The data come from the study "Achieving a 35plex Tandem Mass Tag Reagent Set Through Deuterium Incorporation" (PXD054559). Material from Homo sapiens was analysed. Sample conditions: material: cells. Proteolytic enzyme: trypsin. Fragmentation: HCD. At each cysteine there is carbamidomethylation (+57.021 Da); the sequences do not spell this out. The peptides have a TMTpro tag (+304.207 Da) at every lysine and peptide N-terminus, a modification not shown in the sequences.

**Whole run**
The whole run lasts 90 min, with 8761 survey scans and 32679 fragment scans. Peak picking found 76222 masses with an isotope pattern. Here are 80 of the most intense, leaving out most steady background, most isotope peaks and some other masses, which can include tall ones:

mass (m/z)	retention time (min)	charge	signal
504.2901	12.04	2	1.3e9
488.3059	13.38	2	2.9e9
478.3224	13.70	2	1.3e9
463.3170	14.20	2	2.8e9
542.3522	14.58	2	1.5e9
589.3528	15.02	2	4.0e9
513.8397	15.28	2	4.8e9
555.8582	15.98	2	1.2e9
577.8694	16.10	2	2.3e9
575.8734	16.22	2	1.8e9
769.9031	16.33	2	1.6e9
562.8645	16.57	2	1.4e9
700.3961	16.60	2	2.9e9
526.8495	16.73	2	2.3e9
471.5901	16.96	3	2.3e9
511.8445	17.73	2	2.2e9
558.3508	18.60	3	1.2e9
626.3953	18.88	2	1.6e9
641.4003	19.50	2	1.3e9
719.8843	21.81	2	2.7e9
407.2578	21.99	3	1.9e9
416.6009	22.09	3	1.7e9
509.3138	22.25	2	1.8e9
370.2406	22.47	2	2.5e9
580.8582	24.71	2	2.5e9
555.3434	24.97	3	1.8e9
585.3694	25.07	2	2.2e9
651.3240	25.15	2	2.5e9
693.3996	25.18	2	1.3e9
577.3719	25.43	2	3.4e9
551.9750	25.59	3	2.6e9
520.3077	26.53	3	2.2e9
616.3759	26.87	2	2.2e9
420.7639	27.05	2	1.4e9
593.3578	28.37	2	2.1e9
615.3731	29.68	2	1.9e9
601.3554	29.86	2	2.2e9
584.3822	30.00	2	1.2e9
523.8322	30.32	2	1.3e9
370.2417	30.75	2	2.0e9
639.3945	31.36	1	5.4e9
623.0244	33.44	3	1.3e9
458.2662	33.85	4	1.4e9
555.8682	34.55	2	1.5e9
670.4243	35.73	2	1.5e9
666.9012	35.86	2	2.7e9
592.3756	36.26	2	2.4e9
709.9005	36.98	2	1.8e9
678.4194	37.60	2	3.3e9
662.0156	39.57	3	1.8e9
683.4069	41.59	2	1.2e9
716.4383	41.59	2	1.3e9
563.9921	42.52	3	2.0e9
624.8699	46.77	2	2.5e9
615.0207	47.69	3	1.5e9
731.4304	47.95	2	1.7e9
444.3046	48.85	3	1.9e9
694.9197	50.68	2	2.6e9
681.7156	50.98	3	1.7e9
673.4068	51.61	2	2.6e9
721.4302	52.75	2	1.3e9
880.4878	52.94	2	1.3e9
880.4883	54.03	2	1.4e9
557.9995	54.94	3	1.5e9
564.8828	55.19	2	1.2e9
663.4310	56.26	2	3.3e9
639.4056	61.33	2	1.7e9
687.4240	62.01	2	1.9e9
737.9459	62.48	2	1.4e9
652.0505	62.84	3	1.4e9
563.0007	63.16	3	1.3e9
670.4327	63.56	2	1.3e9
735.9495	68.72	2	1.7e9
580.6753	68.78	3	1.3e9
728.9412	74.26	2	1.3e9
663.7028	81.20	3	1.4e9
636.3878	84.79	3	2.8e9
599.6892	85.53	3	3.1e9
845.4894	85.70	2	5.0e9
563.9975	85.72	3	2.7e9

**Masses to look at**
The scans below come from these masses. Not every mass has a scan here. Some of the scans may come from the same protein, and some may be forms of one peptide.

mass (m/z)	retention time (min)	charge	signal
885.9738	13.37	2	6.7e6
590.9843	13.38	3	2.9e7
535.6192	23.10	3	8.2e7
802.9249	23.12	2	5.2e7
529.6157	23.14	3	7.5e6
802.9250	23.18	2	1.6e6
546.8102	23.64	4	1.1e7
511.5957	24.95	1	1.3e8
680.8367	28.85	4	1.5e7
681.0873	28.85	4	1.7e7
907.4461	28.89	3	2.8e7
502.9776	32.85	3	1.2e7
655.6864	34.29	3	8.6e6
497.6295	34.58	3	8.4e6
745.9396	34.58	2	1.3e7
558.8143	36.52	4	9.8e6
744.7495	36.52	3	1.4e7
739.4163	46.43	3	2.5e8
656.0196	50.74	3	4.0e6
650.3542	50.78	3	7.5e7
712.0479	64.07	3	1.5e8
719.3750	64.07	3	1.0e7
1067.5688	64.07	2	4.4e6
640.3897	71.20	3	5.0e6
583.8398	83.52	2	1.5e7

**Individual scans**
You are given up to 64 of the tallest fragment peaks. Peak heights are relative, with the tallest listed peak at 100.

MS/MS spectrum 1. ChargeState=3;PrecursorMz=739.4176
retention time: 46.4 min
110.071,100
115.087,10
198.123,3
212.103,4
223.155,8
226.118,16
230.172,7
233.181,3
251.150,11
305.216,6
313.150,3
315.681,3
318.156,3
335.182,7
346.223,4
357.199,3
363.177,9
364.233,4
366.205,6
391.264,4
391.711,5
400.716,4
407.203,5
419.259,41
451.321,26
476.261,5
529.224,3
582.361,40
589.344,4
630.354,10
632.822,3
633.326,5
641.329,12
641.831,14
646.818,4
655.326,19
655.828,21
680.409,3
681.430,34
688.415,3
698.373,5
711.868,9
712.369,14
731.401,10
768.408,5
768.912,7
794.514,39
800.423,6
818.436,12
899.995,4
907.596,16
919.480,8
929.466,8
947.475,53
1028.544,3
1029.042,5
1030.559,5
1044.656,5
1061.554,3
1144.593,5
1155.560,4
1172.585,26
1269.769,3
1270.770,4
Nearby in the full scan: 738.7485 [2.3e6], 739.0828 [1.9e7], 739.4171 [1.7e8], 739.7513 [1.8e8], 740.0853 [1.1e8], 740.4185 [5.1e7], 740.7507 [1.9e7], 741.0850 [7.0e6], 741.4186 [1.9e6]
Fragment matches: Imm-H 110.071, internal PQ-CO 198.123, internal PN 212.103, internal HL-CO 223.155, internal PQ 226.118, internal HL 251.150, whole tag 305.216, internal PNT 313.150, internal PQH 363.177, internal HLL 364.233, a1 391.264, b1 419.259, y1 451.321, internal PQHL 476.261, internal PNTSE 529.224, y2 582.361, internal PQHLL 589.344, b3 630.354, b9-NH3²⁺ 646.818, b9²⁺ 655.326, b9²⁺ M+1 655.828, y3 681.430, internal PQHLLV 688.415, b10²⁺ 711.868, b10²⁺ M+1 712.369, b4 731.401, b11²⁺ 768.408, b11²⁺ M+1 768.912, y4 794.514, b5-H2O 800.423, b5 818.436, y5 907.596, a6 919.480, b6-H2O 929.466, b6 947.475, y6 1044.656, a8 1144.593, b8-NH3 1155.560, b8 1172.585, y8 1269.769, y8 M+1 1270.770
Possible peptides: {"NPNTSEPQHLLVMK": "very strong, 99%"}
Source protein: Sodium/potassium-transporting ATPase subunit alpha-1 (ATP1A1, P05023)

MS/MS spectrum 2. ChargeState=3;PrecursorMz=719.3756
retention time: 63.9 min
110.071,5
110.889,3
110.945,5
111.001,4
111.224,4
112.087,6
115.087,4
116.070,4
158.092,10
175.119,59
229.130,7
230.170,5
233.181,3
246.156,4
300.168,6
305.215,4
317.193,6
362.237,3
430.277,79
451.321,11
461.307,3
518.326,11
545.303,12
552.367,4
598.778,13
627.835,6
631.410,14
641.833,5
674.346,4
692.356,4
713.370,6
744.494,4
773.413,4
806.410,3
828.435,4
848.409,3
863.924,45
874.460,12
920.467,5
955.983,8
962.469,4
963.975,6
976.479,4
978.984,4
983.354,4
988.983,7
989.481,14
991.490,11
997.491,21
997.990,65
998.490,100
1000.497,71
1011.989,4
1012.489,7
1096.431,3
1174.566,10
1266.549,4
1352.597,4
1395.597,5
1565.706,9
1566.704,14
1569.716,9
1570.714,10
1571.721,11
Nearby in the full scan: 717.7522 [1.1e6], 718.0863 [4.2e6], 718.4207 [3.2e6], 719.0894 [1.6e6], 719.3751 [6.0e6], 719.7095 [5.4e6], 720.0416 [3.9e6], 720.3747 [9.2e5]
Fragment matches: Imm-R-NH3 112.087, y1-NH3 158.092, y1 175.119, y2-NH3 229.130, y2 246.156, y3-NH3 300.168, whole tag 305.215, y3 317.193, b1 362.237, y4 430.277, b2 461.307, b3 518.326, y5 545.303, y11²⁺ 598.778, b4 631.410, y6 674.346, precursor-H2O³⁺ 713.370, b5 744.494, y7 773.413, y16²⁺ 848.409, y8 874.460, y13-NH3 1395.597
Possible peptides: {"GVGIISEGNETVEDIAAR with a sodium ion in place of a proton (+21.982 Da); the site is not settled": "strong, 90%"}
Source protein: Sodium/potassium-transporting ATPase subunit alpha-1 (ATP1A1, P05023) (or a close relative)

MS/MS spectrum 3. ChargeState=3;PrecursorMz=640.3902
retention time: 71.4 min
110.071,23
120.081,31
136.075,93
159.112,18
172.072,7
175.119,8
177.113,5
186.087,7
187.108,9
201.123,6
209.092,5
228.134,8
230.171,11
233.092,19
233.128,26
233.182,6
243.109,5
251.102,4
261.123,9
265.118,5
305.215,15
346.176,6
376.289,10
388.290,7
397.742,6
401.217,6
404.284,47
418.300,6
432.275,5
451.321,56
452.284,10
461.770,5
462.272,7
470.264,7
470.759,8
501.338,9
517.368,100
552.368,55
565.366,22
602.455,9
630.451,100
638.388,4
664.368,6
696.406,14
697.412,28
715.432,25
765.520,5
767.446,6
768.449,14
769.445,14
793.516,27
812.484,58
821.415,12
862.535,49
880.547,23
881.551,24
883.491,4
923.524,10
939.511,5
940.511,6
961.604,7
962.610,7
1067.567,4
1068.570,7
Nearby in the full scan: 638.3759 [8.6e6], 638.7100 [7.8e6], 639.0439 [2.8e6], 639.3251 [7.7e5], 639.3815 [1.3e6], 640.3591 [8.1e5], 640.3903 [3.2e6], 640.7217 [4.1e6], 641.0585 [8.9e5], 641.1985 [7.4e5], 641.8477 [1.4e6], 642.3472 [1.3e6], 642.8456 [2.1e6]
Fragment matches: Imm-Y 136.075, internal SV-CO 159.112, internal SV 187.108, internal VQ 228.134, internal YS-H2O 233.092, internal PY-CO 233.128, internal YS 251.102, internal PY 261.123, internal YT 265.118, whole tag 305.215, a1 376.289, y4-H2O²⁺ 397.742, b1 404.284, y1 451.321, y5-H2O²⁺ 461.770, b2 517.368, y2 552.368, a3 602.455, b3 630.451, y3 715.432, a4 765.520, b4 793.516, y4 812.484, b5-H2O 862.535, b5 880.547, b5 M+1 881.551, y5-NH3 923.524, b6-H2O 961.604, b6-H2O M+1 962.610
Possible peptides: {"VLIYSVQPYTK": "very strong, 99%"}
Source protein: Signal transducer and activator of transcription 2 (STAT2, P52630)

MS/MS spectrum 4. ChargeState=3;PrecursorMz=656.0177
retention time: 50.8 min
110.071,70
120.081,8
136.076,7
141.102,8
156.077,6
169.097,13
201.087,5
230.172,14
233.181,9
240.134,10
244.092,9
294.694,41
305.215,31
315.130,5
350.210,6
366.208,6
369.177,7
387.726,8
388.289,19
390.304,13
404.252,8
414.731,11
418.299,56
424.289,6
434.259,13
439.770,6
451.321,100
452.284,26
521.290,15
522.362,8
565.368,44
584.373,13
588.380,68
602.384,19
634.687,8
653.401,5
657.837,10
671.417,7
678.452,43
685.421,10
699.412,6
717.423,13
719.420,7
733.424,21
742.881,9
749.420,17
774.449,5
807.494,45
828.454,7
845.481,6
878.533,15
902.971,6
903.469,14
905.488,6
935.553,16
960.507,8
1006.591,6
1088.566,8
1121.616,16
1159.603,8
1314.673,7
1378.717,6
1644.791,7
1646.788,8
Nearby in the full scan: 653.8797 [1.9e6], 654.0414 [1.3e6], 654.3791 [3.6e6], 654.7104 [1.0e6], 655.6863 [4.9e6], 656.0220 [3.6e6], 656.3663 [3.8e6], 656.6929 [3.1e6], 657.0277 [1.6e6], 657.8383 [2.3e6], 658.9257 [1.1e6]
Fragment matches: Imm-H 110.071, internal PAA 240.134, y2²⁺ 294.694, whole tag 305.215, internal PAAE 369.177, a1 390.304, b1 418.299, y1 451.321, b3-H2O 584.373, y2 588.380, b3 602.384, b4-CH4SO 685.421, y3 719.420, b4 749.420, b5-H2O 828.454
Possible peptides: {"LPSM[Oxidation]PAAEEMHK with an M+1 precursor": "strong, 95%"}
Source protein: Protein ITPRID2 (ITPRID2, P28290)

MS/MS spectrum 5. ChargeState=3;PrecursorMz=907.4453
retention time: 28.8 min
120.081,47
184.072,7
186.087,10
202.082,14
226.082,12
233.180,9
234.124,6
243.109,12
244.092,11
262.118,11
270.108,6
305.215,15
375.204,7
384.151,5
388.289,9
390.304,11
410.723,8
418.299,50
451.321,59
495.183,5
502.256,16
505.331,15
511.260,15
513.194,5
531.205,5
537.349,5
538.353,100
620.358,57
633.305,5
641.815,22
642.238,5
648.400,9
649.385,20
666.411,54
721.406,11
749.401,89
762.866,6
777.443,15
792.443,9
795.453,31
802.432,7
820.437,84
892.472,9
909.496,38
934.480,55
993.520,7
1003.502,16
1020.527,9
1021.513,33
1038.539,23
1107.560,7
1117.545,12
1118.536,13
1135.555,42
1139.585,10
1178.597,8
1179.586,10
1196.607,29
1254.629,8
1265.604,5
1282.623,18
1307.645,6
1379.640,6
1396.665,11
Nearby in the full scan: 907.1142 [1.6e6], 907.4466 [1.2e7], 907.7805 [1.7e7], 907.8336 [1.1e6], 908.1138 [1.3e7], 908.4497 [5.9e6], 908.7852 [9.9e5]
Fragment matches: Imm-F 120.081, internal NS-H2O 184.072, internal AN 186.087, internal NS 202.082, internal EN-H2O 226.082, internal NF-CO 234.124, internal NQ 243.109, internal EN 244.092, internal NF 262.118, whole tag 305.215, a1 390.304, b1 418.299, y1 451.321, b2 505.331, y6-NH3²⁺ 511.260, y2 538.353, b3 620.358, y3-H2O 648.400, y3-NH3 649.385, y3 666.411, a4 721.406, b4 749.401, y4-H2O 777.443, a5 792.443, y4 795.453, b5-H2O 802.432, b5 820.437, y5-NH3 892.472, y5 909.496, b6 934.480, a7 993.520, b7-H2O 1003.502, y6-H2O 1020.527, b7 1021.513, y6 1038.539, a8 1107.560, b8-H2O 1117.545, b8-NH3 1118.536, b8 1135.555, y7 1139.585, y8-H2O 1178.597, y8-NH3 1179.586, y8 1196.607, a9 1254.629, b9-NH3 1265.604, b9 1282.623, y9-NH3 1307.645, b10-NH3 1379.640, b10 1396.665
Possible peptides: {"ISDEANSNFNQGTENEQSK": "very strong, 99%"}
Source protein: Protein ITPRID2 (ITPRID2, P28290)

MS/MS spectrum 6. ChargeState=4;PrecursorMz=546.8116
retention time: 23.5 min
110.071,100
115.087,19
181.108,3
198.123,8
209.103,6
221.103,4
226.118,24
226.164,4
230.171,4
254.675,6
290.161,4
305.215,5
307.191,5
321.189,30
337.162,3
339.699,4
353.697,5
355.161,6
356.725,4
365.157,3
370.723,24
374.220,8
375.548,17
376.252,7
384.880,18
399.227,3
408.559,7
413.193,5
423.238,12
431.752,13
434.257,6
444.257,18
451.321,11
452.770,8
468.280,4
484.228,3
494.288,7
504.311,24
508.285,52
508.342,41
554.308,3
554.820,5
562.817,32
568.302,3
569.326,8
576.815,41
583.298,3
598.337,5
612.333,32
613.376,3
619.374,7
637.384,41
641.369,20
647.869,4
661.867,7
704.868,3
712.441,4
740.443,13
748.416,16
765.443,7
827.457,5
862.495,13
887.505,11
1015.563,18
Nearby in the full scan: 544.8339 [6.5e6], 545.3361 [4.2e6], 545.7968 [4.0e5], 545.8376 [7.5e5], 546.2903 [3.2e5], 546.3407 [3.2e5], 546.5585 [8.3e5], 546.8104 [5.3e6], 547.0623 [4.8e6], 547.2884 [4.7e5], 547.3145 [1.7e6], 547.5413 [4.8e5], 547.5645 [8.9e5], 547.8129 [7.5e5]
Fragment matches: Imm-H 110.071, internal HA-CO 181.108, internal PQ-CO 198.123, internal HA 209.103, internal PQ 226.118, y1²⁺ 226.164, y2²⁺ 254.675, whole tag 305.215, b3²⁺ 321.189, internal QHA 337.162, internal PQE 355.161, b4²⁺ 370.723, y4-H2O²⁺ 374.220, b1 376.252, b7³⁺ 384.880, b8³⁺ 408.559, internal FQH 413.193, y5-NH3²⁺ 423.238, y5²⁺ 431.752, b5²⁺ 444.257, y1 451.321, internal FQHA 484.228, b2 504.311, b6²⁺ 508.285, y2 508.342, b7-NH3²⁺ 568.302, b7²⁺ 576.815, b8²⁺ 612.333, a3 613.376, y3-H2O 619.374, y3 637.384, b3 641.369, b9²⁺ 661.867, a4 712.441, b4 740.443, y4-NH3 748.416, y4 765.443, y5 862.495, b5 887.505, b6 1015.563
Possible peptides: {"AQHVFQHAVPQEGK": "very strong, 99%"}
Source protein: Bleomycin hydrolase (BLMH, Q13867)

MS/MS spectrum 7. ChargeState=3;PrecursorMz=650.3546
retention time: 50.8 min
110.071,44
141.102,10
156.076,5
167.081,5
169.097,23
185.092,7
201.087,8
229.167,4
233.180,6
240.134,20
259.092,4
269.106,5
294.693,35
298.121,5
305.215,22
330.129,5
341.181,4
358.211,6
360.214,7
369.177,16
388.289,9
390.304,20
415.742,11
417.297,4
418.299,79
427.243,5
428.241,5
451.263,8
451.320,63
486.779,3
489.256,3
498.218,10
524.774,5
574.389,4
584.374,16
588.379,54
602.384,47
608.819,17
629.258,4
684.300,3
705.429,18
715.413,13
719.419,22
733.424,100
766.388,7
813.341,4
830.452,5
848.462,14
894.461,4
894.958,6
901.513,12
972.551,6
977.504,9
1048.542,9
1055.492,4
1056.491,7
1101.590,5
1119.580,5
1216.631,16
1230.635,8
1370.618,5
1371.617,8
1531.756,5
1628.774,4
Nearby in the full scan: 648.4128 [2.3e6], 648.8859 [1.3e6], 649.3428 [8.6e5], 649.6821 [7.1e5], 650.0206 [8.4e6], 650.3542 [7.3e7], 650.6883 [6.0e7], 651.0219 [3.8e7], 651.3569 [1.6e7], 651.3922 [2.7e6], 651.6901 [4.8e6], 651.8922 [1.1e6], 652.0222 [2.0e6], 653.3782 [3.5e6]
Fragment matches: Imm-H 110.071, internal PA-CO 141.102, internal PS-H2O 167.081, internal PA 169.097, internal PS 185.092, internal AE 201.087, internal PAA 240.134, internal EE 259.092, internal MH 269.106, y2²⁺ 294.693, whole tag 305.215, internal AEE 330.129, y3²⁺ 360.214, internal PAAE 369.177, a1 390.304, b1 418.299, y1 451.320, y5²⁺ 489.256, internal PAAEE 498.218, y6²⁺ 524.774, a3 574.389, b3-H2O 584.374, y2 588.379, b3 602.384, y8²⁺ 608.819, internal PAAEEM 629.258, a4 705.429, b4-H2O 715.413, y3 719.419, b4 733.424, y11²⁺ 766.388, y4-H2O 830.452, y4 848.462, b6 901.513, b7 972.551, y5 977.504, y6 1048.542, b8 1101.590, y7 1119.580, y8 1216.631, b9 1230.635, y11 1531.756
Possible peptides: {"LPSMPAAEEMHK": "very strong, 99%"}
Source protein: Protein ITPRID2 (ITPRID2, P28290)

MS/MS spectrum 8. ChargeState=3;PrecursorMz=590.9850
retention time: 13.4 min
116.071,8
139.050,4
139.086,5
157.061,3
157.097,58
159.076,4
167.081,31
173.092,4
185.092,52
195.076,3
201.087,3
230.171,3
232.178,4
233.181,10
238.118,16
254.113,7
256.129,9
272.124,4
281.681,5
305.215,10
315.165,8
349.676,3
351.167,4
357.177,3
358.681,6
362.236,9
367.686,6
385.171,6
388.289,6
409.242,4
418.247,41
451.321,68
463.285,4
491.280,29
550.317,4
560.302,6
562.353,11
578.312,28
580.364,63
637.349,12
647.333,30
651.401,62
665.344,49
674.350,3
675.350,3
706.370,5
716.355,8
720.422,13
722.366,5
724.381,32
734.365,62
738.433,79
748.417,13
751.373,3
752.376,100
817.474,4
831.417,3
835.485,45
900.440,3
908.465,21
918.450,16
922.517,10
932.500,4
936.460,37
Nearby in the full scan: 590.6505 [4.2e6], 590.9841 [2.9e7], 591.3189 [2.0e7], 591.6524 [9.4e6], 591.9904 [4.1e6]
Fragment matches: internal SP-CO 157.097, internal SA 159.076, internal SP-H2O 167.081, internal AE-CO 173.092, internal SP 185.092, internal AE 201.087, internal PSA-H2O 238.118, internal SSP-H2O 254.113, internal PSA 256.129, internal SSP 272.124, y2-H2O²⁺ 281.681, whole tag 305.215, b1 362.236, internal PSAE 385.171, y5-H2O²⁺ 409.242, y5²⁺ 418.247, y1 451.321, a2 463.285, b2 491.280, a3 550.317, b3-H2O 560.302, y2-H2O 562.353, b3 578.312, y2 580.364, a4 637.349, b4-H2O 647.333, y3 651.401, b4 665.344, y4-H2O 720.422, a5 724.381, b5-H2O 734.365, y4 738.433, b5 752.376, y5-H2O 817.474, b6-H2O 831.417, y5 835.485, a7 908.465, b7-H2O 918.450, y6 922.517, b7 936.460
Possible peptides: {"GESSSPSPSAEK": "very strong, 99%"}
Source protein: Protein ITPRID2 (ITPRID2, P28290)

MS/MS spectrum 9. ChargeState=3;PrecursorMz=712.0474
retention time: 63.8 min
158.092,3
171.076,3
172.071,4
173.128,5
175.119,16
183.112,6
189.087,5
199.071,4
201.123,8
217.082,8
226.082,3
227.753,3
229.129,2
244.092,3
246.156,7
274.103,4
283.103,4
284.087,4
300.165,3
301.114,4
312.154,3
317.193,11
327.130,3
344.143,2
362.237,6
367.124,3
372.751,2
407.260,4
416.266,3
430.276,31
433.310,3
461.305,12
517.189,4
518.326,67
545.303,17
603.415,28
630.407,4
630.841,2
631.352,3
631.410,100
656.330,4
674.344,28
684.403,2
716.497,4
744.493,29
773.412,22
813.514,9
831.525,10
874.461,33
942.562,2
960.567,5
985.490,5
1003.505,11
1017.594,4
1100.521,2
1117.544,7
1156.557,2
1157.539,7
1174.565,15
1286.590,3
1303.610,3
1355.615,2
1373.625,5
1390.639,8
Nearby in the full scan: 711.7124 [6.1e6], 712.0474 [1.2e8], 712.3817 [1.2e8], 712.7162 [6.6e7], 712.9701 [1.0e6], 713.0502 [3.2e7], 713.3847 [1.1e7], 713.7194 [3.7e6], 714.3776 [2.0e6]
Against scan 2, this peptide measures about 21.98 Da lighter. The peaks in common include scan 2's y1, y2, y3, y4, y5, y6, y7 and y8.
Fragment matches: y1-NH3 158.092, internal GN 172.071, internal IS-CO 173.128, y1 175.119, internal IS-H2O 183.112, internal SE-CO 189.087, internal SE-H2O 199.071, internal IS 201.123, internal SE 217.082, internal NE-H2O 226.082, y2-NH3 229.129, internal NE 244.092, y2 246.156, internal SEG 274.103, internal EGN-H2O 283.103, y3-NH3 300.165, internal EGN 301.114, y3 317.193, internal VED 344.143, b1 362.237, y4 430.276, a2 433.310, b2 461.305, b3 518.326, y5 545.303, a4 603.415, b4 631.410, y6-H2O 656.330, y6 674.344, a5 716.497, b5 744.493, y7 773.412, b6-H2O 813.514, b6 831.525, y8 874.461, b7-H2O 942.562, b7 960.567, y9-H2O 985.490, y9 1003.505, b8 1017.594, y10-NH3 1100.521, y10 1117.544, y11-H2O 1156.557, y11-NH3 1157.539, y11 1174.565, y12-NH3 1286.590, y12 1303.610, y13-NH3 1373.625, y13 1390.639
Possible peptides: {"GVGIISEGNETVEDIAAR": "very strong, 99%"}
Source protein: Sodium/potassium-transporting ATPase subunit alpha-1 (ATP1A1, P05023) (or a close relative)

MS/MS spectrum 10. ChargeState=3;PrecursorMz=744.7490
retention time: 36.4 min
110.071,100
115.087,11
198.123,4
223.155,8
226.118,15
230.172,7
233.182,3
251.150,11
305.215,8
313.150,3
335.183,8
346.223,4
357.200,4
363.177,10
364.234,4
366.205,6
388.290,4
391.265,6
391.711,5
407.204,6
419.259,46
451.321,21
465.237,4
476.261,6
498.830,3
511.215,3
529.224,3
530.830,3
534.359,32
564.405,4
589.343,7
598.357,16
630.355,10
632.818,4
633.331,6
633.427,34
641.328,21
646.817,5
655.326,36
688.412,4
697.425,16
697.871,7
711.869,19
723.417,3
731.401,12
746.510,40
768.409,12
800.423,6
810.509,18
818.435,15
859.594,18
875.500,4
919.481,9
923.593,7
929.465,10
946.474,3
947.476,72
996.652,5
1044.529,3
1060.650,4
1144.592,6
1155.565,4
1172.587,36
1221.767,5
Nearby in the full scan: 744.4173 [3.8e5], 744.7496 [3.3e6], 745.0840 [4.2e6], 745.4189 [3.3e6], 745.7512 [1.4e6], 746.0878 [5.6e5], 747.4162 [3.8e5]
Against scan 1, this peptide measures about 15.99 Da heavier. Shared peaks include that scan's b4, b5, b6, b8, b9²⁺, b10²⁺, b11²⁺ and y1. Moved by the same mass: that scan's y2 to 598.357, y3 to 697.425, y4 to 810.509, y5 to 923.593, y6 to 1060.650.
Fragment matches: Imm-H 110.071, internal PQ-CO 198.123, internal HL-CO 223.155, internal PQ 226.118, internal HL 251.150, whole tag 305.215, internal PNT 313.150, internal PQH 363.177, internal HLL 364.234, a1 391.265, b1 419.259, y1 451.321, internal PQHL 476.261, y6-CH4SO²⁺ 498.830, internal PNTSE 529.224, y6²⁺ 530.830, y2-CH4SO 534.359, internal PQHLL 589.343, y2 598.357, b3 630.355, y3-CH4SO 633.427, b9-NH3²⁺ 646.817, b9²⁺ 655.326, internal PQHLLV 688.412, y3 697.425, b10²⁺ 711.869, precursor-CH4SO³⁺ 723.417, b4 731.401, y4-CH4SO 746.510, b11²⁺ 768.409, b5-H2O 800.423, y4 810.509, b5 818.435, y5-CH4SO 859.594, a6 919.481, y5 923.593, b6-H2O 929.465, b6 947.476, y6-CH4SO 996.652, b7 1044.529, y6 1060.650, a8 1144.592, b8-NH3 1155.565, b8 1172.587, y8-CH4SO 1221.767
Possible peptides: {"NPNTSEPQHLLVM[Oxidation]K": "very strong, 99%"}
Source protein: Sodium/potassium-transporting ATPase subunit alpha-1 (ATP1A1, P05023)

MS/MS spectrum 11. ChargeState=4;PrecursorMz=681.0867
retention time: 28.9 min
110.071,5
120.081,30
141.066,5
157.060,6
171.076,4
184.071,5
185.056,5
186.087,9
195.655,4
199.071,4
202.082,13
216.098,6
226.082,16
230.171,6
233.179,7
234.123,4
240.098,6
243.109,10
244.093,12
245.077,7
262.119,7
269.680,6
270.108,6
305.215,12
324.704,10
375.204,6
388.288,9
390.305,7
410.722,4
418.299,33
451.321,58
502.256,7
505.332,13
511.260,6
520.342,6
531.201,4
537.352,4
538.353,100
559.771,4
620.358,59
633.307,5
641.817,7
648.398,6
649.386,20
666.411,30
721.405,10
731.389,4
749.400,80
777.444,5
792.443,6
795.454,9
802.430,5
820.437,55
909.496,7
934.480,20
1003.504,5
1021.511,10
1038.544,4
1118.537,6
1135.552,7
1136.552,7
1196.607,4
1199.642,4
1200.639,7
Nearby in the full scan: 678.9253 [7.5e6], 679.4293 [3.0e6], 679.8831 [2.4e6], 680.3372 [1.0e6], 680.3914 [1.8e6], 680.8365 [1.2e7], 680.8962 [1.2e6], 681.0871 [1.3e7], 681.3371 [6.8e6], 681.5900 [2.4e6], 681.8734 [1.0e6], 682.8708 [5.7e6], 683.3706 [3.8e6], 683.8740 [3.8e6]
Fragment matches: Imm-F 120.081, internal NS-H2O 184.071, internal AN 186.087, internal NS 202.082, internal QS 216.098, internal EN-H2O 226.082, internal NF-CO 234.123, internal NQ 243.109, internal EN 244.093, internal DE 245.077, internal NF 262.119, y2²⁺ 269.680, whole tag 305.215, y3-H2O²⁺ 324.704, a1 390.305, b1 418.299, y1 451.321, b2 505.332, y6-NH3²⁺ 511.260, y2-H2O 520.342, y2 538.353, b3 620.358, y3-H2O 648.398, y3-NH3 649.386, y3 666.411, a4 721.405, b4-H2O 731.389, b4 749.400, y4-H2O 777.444, a5 792.443, y4 795.454, b5-H2O 802.430, b5 820.437, y5 909.496, b6 934.480, b7-H2O 1003.504, b7 1021.511, y6 1038.544, b8-NH3 1118.537, b8 1135.552, b8 M+1 1136.552, y8 1196.607
Possible peptides: {"ISDEANSNFNQGTENEQSK with an M+1 precursor": "strong, 90%"}
Source protein: Protein ITPRID2 (ITPRID2, P28290)

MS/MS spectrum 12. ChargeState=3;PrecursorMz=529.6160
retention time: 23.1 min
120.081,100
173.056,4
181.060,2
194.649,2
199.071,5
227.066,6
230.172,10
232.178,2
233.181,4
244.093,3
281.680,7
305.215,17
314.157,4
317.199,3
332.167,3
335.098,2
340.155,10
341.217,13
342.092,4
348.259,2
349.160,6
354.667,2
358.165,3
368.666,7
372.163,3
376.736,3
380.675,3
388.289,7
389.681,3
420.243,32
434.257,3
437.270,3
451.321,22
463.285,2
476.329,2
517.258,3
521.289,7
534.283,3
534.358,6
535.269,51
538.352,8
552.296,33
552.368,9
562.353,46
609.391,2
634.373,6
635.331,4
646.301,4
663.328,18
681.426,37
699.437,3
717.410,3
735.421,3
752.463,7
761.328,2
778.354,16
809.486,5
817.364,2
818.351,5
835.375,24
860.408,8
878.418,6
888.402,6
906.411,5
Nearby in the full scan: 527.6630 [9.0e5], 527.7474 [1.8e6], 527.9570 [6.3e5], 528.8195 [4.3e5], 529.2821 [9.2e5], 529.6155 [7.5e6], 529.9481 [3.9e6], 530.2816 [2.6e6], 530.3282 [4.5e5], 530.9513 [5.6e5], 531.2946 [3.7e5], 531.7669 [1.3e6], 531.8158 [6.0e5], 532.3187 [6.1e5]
Fragment matches: Imm-F 120.081, internal DG 173.056, internal DQ 244.093, whole tag 305.215, y3²⁺ 341.217, y4²⁺ 376.736, b1 420.243, y1 451.321, b2-H2O 517.258, y2 534.358, b2 535.269, a3 635.331, b3-NH3 646.301, b3 663.328, y3 681.426, y4 752.463, b4-NH3 761.328, b4 778.354, y5 809.486, b5-H2O 817.364, b5-NH3 818.351, b5 835.375, a6 878.418, b6-H2O 888.402, b6 906.411
Possible peptides: {"DDQDGAFT[Dehydrated]K": "moderate, 75%"}
Source protein: Bleomycin hydrolase (BLMH, Q13867), if the peptide is right

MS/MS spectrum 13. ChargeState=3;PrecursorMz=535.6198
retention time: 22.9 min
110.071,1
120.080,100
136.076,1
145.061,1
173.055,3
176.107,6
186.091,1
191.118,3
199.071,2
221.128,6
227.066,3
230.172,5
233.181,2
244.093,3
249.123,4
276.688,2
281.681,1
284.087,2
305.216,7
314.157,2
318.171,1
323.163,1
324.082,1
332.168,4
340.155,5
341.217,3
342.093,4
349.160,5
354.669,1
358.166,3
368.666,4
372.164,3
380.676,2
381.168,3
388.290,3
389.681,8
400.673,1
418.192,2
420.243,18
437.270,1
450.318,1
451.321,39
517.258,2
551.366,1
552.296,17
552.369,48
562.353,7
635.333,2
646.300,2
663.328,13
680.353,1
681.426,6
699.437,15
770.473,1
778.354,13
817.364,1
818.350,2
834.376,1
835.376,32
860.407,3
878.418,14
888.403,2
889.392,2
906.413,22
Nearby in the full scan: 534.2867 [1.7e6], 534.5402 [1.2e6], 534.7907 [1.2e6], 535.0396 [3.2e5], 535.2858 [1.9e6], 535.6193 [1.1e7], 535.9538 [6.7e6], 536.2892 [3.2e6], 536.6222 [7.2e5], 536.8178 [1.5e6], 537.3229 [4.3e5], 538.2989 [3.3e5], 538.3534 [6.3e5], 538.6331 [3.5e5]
Fragment matches: Imm-F 120.080, internal DG-CO 145.061, internal DG 173.055, internal FT-CO 221.128, internal DQ 244.093, internal FT 249.123, y2²⁺ 276.688, whole tag 305.216, y3-H2O²⁺ 341.217, b1 420.243, y1 451.321, b2-H2O 517.258, y2 552.369, a3 635.333, b3-NH3 646.300, b3 663.328, y3-H2O 681.426, y3 699.437, y4 770.473, b4 778.354, b5-H2O 817.364, b5-NH3 818.350, b5 835.376, a6 878.418, b6-H2O 888.403, b6-NH3 889.392, b6 906.413
Possible peptides: {"DDQDGAFTK": "very strong, 99%"}
Source protein: Bleomycin hydrolase (BLMH, Q13867)

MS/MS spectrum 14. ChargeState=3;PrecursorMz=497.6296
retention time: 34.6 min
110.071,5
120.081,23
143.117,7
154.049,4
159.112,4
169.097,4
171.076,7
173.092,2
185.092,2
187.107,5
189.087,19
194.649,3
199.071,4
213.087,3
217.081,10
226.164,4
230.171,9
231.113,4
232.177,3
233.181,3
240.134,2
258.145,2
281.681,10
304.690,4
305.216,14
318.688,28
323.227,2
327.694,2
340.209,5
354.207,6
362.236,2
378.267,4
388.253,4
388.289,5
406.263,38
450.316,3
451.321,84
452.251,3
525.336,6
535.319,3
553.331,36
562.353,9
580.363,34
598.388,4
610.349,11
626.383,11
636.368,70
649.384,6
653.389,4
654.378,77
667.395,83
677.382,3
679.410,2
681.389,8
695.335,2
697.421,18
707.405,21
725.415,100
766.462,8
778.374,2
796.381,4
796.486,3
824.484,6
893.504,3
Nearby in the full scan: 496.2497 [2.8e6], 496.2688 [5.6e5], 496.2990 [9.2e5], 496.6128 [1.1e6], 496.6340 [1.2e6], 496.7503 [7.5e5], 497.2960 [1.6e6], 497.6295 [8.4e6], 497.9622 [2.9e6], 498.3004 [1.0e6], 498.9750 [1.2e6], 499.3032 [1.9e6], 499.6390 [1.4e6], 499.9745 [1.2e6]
Fragment matches: Imm-F 120.081, internal VS-CO 159.112, internal VS-H2O 169.097, internal TA 173.092, internal VS 187.107, internal SE-CO 189.087, internal SE-H2O 199.071, internal SE 217.081, y1²⁺ 226.164, internal AVS-H2O 240.134, internal AVS 258.145, y2-H2O²⁺ 281.681, whole tag 305.216, a1 378.267, b1 406.263, y1 451.321, a2 525.336, b2-H2O 535.319, b2 553.331, y2-H2O 562.353, y2 580.363, a3 626.383, b3-H2O 636.368, y3-H2O 649.384, b3 654.378, y3 667.395, a4 697.421, b4-H2O 707.405, b4 725.415, y4 766.462, a5 796.486, b5 824.484, b6-H2O 893.504
Possible peptides: {"TFTAVSEK": "very strong, 99%"}
Source protein: Bleomycin hydrolase (BLMH, Q13867)

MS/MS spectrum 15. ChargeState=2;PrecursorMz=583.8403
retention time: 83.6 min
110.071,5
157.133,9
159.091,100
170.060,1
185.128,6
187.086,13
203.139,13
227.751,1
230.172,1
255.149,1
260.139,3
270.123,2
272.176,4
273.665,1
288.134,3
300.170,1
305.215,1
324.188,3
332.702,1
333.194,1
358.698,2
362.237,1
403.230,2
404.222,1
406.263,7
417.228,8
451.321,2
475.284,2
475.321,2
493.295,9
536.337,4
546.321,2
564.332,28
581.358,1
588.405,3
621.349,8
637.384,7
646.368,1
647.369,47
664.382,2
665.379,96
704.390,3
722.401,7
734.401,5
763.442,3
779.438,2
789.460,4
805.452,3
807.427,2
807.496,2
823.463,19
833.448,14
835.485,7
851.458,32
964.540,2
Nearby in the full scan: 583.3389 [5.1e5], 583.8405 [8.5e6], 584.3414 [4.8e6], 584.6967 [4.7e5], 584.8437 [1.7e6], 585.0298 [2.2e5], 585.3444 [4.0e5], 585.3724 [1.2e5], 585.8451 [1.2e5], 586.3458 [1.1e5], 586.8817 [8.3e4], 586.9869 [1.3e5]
Fragment matches: Imm-W 159.091, y2-H2O 185.128, y2 203.139, internal TW-CO 260.139, internal TW-H2O 270.123, internal WL-CO 272.176, internal TW 288.134, internal WL 300.170, whole tag 305.215, b1 406.263, b2-H2O 475.284, b2 493.295, a3 536.337, b3-H2O 546.321, b3 564.332, a4 637.384, b4-H2O 647.369, b4 665.379, a5 823.463, b5-H2O 833.448, b5 851.458, b6 964.540
Possible peptides: {"TSATWLAL": "very strong, 99%"}
Source protein: Sodium/potassium-transporting ATPase subunit alpha-1 (ATP1A1, P05023)

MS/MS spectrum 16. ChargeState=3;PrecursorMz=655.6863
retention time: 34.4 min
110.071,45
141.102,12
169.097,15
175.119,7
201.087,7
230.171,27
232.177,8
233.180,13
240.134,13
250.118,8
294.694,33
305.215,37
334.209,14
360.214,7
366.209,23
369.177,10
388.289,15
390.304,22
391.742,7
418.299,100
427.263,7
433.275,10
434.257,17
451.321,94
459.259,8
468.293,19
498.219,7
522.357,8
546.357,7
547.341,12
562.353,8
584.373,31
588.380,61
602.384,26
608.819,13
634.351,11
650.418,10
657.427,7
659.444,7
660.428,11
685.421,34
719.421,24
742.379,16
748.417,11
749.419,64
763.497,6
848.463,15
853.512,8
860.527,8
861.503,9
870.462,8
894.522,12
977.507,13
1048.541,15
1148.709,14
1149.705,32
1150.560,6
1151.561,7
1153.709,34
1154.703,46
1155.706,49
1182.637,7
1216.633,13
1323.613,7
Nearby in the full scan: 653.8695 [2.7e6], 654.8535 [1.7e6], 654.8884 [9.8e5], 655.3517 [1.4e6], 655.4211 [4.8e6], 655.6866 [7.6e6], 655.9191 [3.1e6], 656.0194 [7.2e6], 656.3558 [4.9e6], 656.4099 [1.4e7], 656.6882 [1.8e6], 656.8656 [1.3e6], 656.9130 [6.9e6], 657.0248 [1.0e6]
Against scan 7, this peptide measures about 16.00 Da heavier. The peaks in common include that scan's y2²⁺, y3, y3²⁺, y4, y5, y6, y8 and y8²⁺. Moved by the same mass: that scan's b4 to 749.419.
Fragment matches: Imm-H 110.071, internal PA-CO 141.102, internal PA 169.097, internal AE 201.087, internal PAA 240.134, y2²⁺ 294.694, whole tag 305.215, y3²⁺ 360.214, internal PAAE 369.177, a1 390.304, b1 418.299, y1 451.321, internal PAAEE 498.219, b3-H2O 584.373, y2 588.380, b3 602.384, y8²⁺ 608.819, precursor-CH4SO³⁺ 634.351, b4-CH4SO 685.421, y3 719.421, b4 749.419, y4 848.463, b6-CH4SO 853.512, y5 977.507, y6 1048.541, b9-CH4SO 1182.637, y8 1216.633
Possible peptides: {"LPSM[Oxidation]PAAEEMHK": "very strong, 99%"}
Source protein: Protein ITPRID2 (ITPRID2, P28290)

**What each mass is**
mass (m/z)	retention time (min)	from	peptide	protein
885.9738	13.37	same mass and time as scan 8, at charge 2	GESSSPSPSAEK	ITPRID2
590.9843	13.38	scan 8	GESSSPSPSAEK	ITPRID2
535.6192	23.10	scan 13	DDQDGAFTK	BLMH
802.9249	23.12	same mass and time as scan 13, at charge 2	DDQDGAFTK	BLMH
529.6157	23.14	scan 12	DDQDGAFT[Dehydrated]K (uncertain)	BLMH, if the peptide is right
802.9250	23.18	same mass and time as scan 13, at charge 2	DDQDGAFTK	BLMH
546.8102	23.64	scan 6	AQHVFQHAVPQEGK	BLMH
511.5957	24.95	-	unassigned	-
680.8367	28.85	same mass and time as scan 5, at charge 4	ISDEANSNFNQGTENEQSK	ITPRID2
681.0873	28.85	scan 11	ISDEANSNFNQGTENEQSK with an M+1 precursor	ITPRID2
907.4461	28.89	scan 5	ISDEANSNFNQGTENEQSK	ITPRID2
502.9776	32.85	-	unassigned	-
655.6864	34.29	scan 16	LPSM[Oxidation]PAAEEMHK	ITPRID2
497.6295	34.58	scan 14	TFTAVSEK	BLMH
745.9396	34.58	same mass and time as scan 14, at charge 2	TFTAVSEK	BLMH
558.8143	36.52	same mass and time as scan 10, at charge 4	NPNTSEPQHLLVM[Oxidation]K	ATP1A1
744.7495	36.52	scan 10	NPNTSEPQHLLVM[Oxidation]K	ATP1A1
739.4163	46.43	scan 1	NPNTSEPQHLLVMK	ATP1A1
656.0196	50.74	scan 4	LPSM[Oxidation]PAAEEMHK with an M+1 precursor	ITPRID2
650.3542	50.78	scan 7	LPSMPAAEEMHK	ITPRID2
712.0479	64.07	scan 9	GVGIISEGNETVEDIAAR	ATP1A1 (or a close relative)
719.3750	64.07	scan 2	GVGIISEGNETVEDIAAR with a sodium ion in place of a proton (+21.982 Da); the site is not settled	ATP1A1 (or a close relative)
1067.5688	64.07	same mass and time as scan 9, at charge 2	GVGIISEGNETVEDIAAR	ATP1A1 (or a close relative)
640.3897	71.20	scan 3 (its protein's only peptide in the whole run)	VLIYSVQPYTK	STAT2 (rests on one peptide)
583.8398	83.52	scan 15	TSATWLAL	ATP1A1

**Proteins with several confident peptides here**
- Scans 1, 2, 9, 10 and 15: 3 peptides of Sodium/potassium-transporting ATPase subunit alpha-1 (ATP1A1, P05023). These scans cover residues 414-421, 495-508 and 630-647 of its 1023 residues. 1 of the peptides could also come from a close relative.
- Scans 4, 5, 7, 8, 11 and 16: 3 peptides of Protein ITPRID2 (ITPRID2, P28290). These scans cover residues 312-323, 379-397 and 1201-1212 of its 1259 residues.
- Scans 6, 13 and 14: 3 peptides of Bleomycin hydrolase (BLMH, Q13867). These scans cover residues 49-62 and 375-391 of its 455 residues. Scan 12 may belong here too.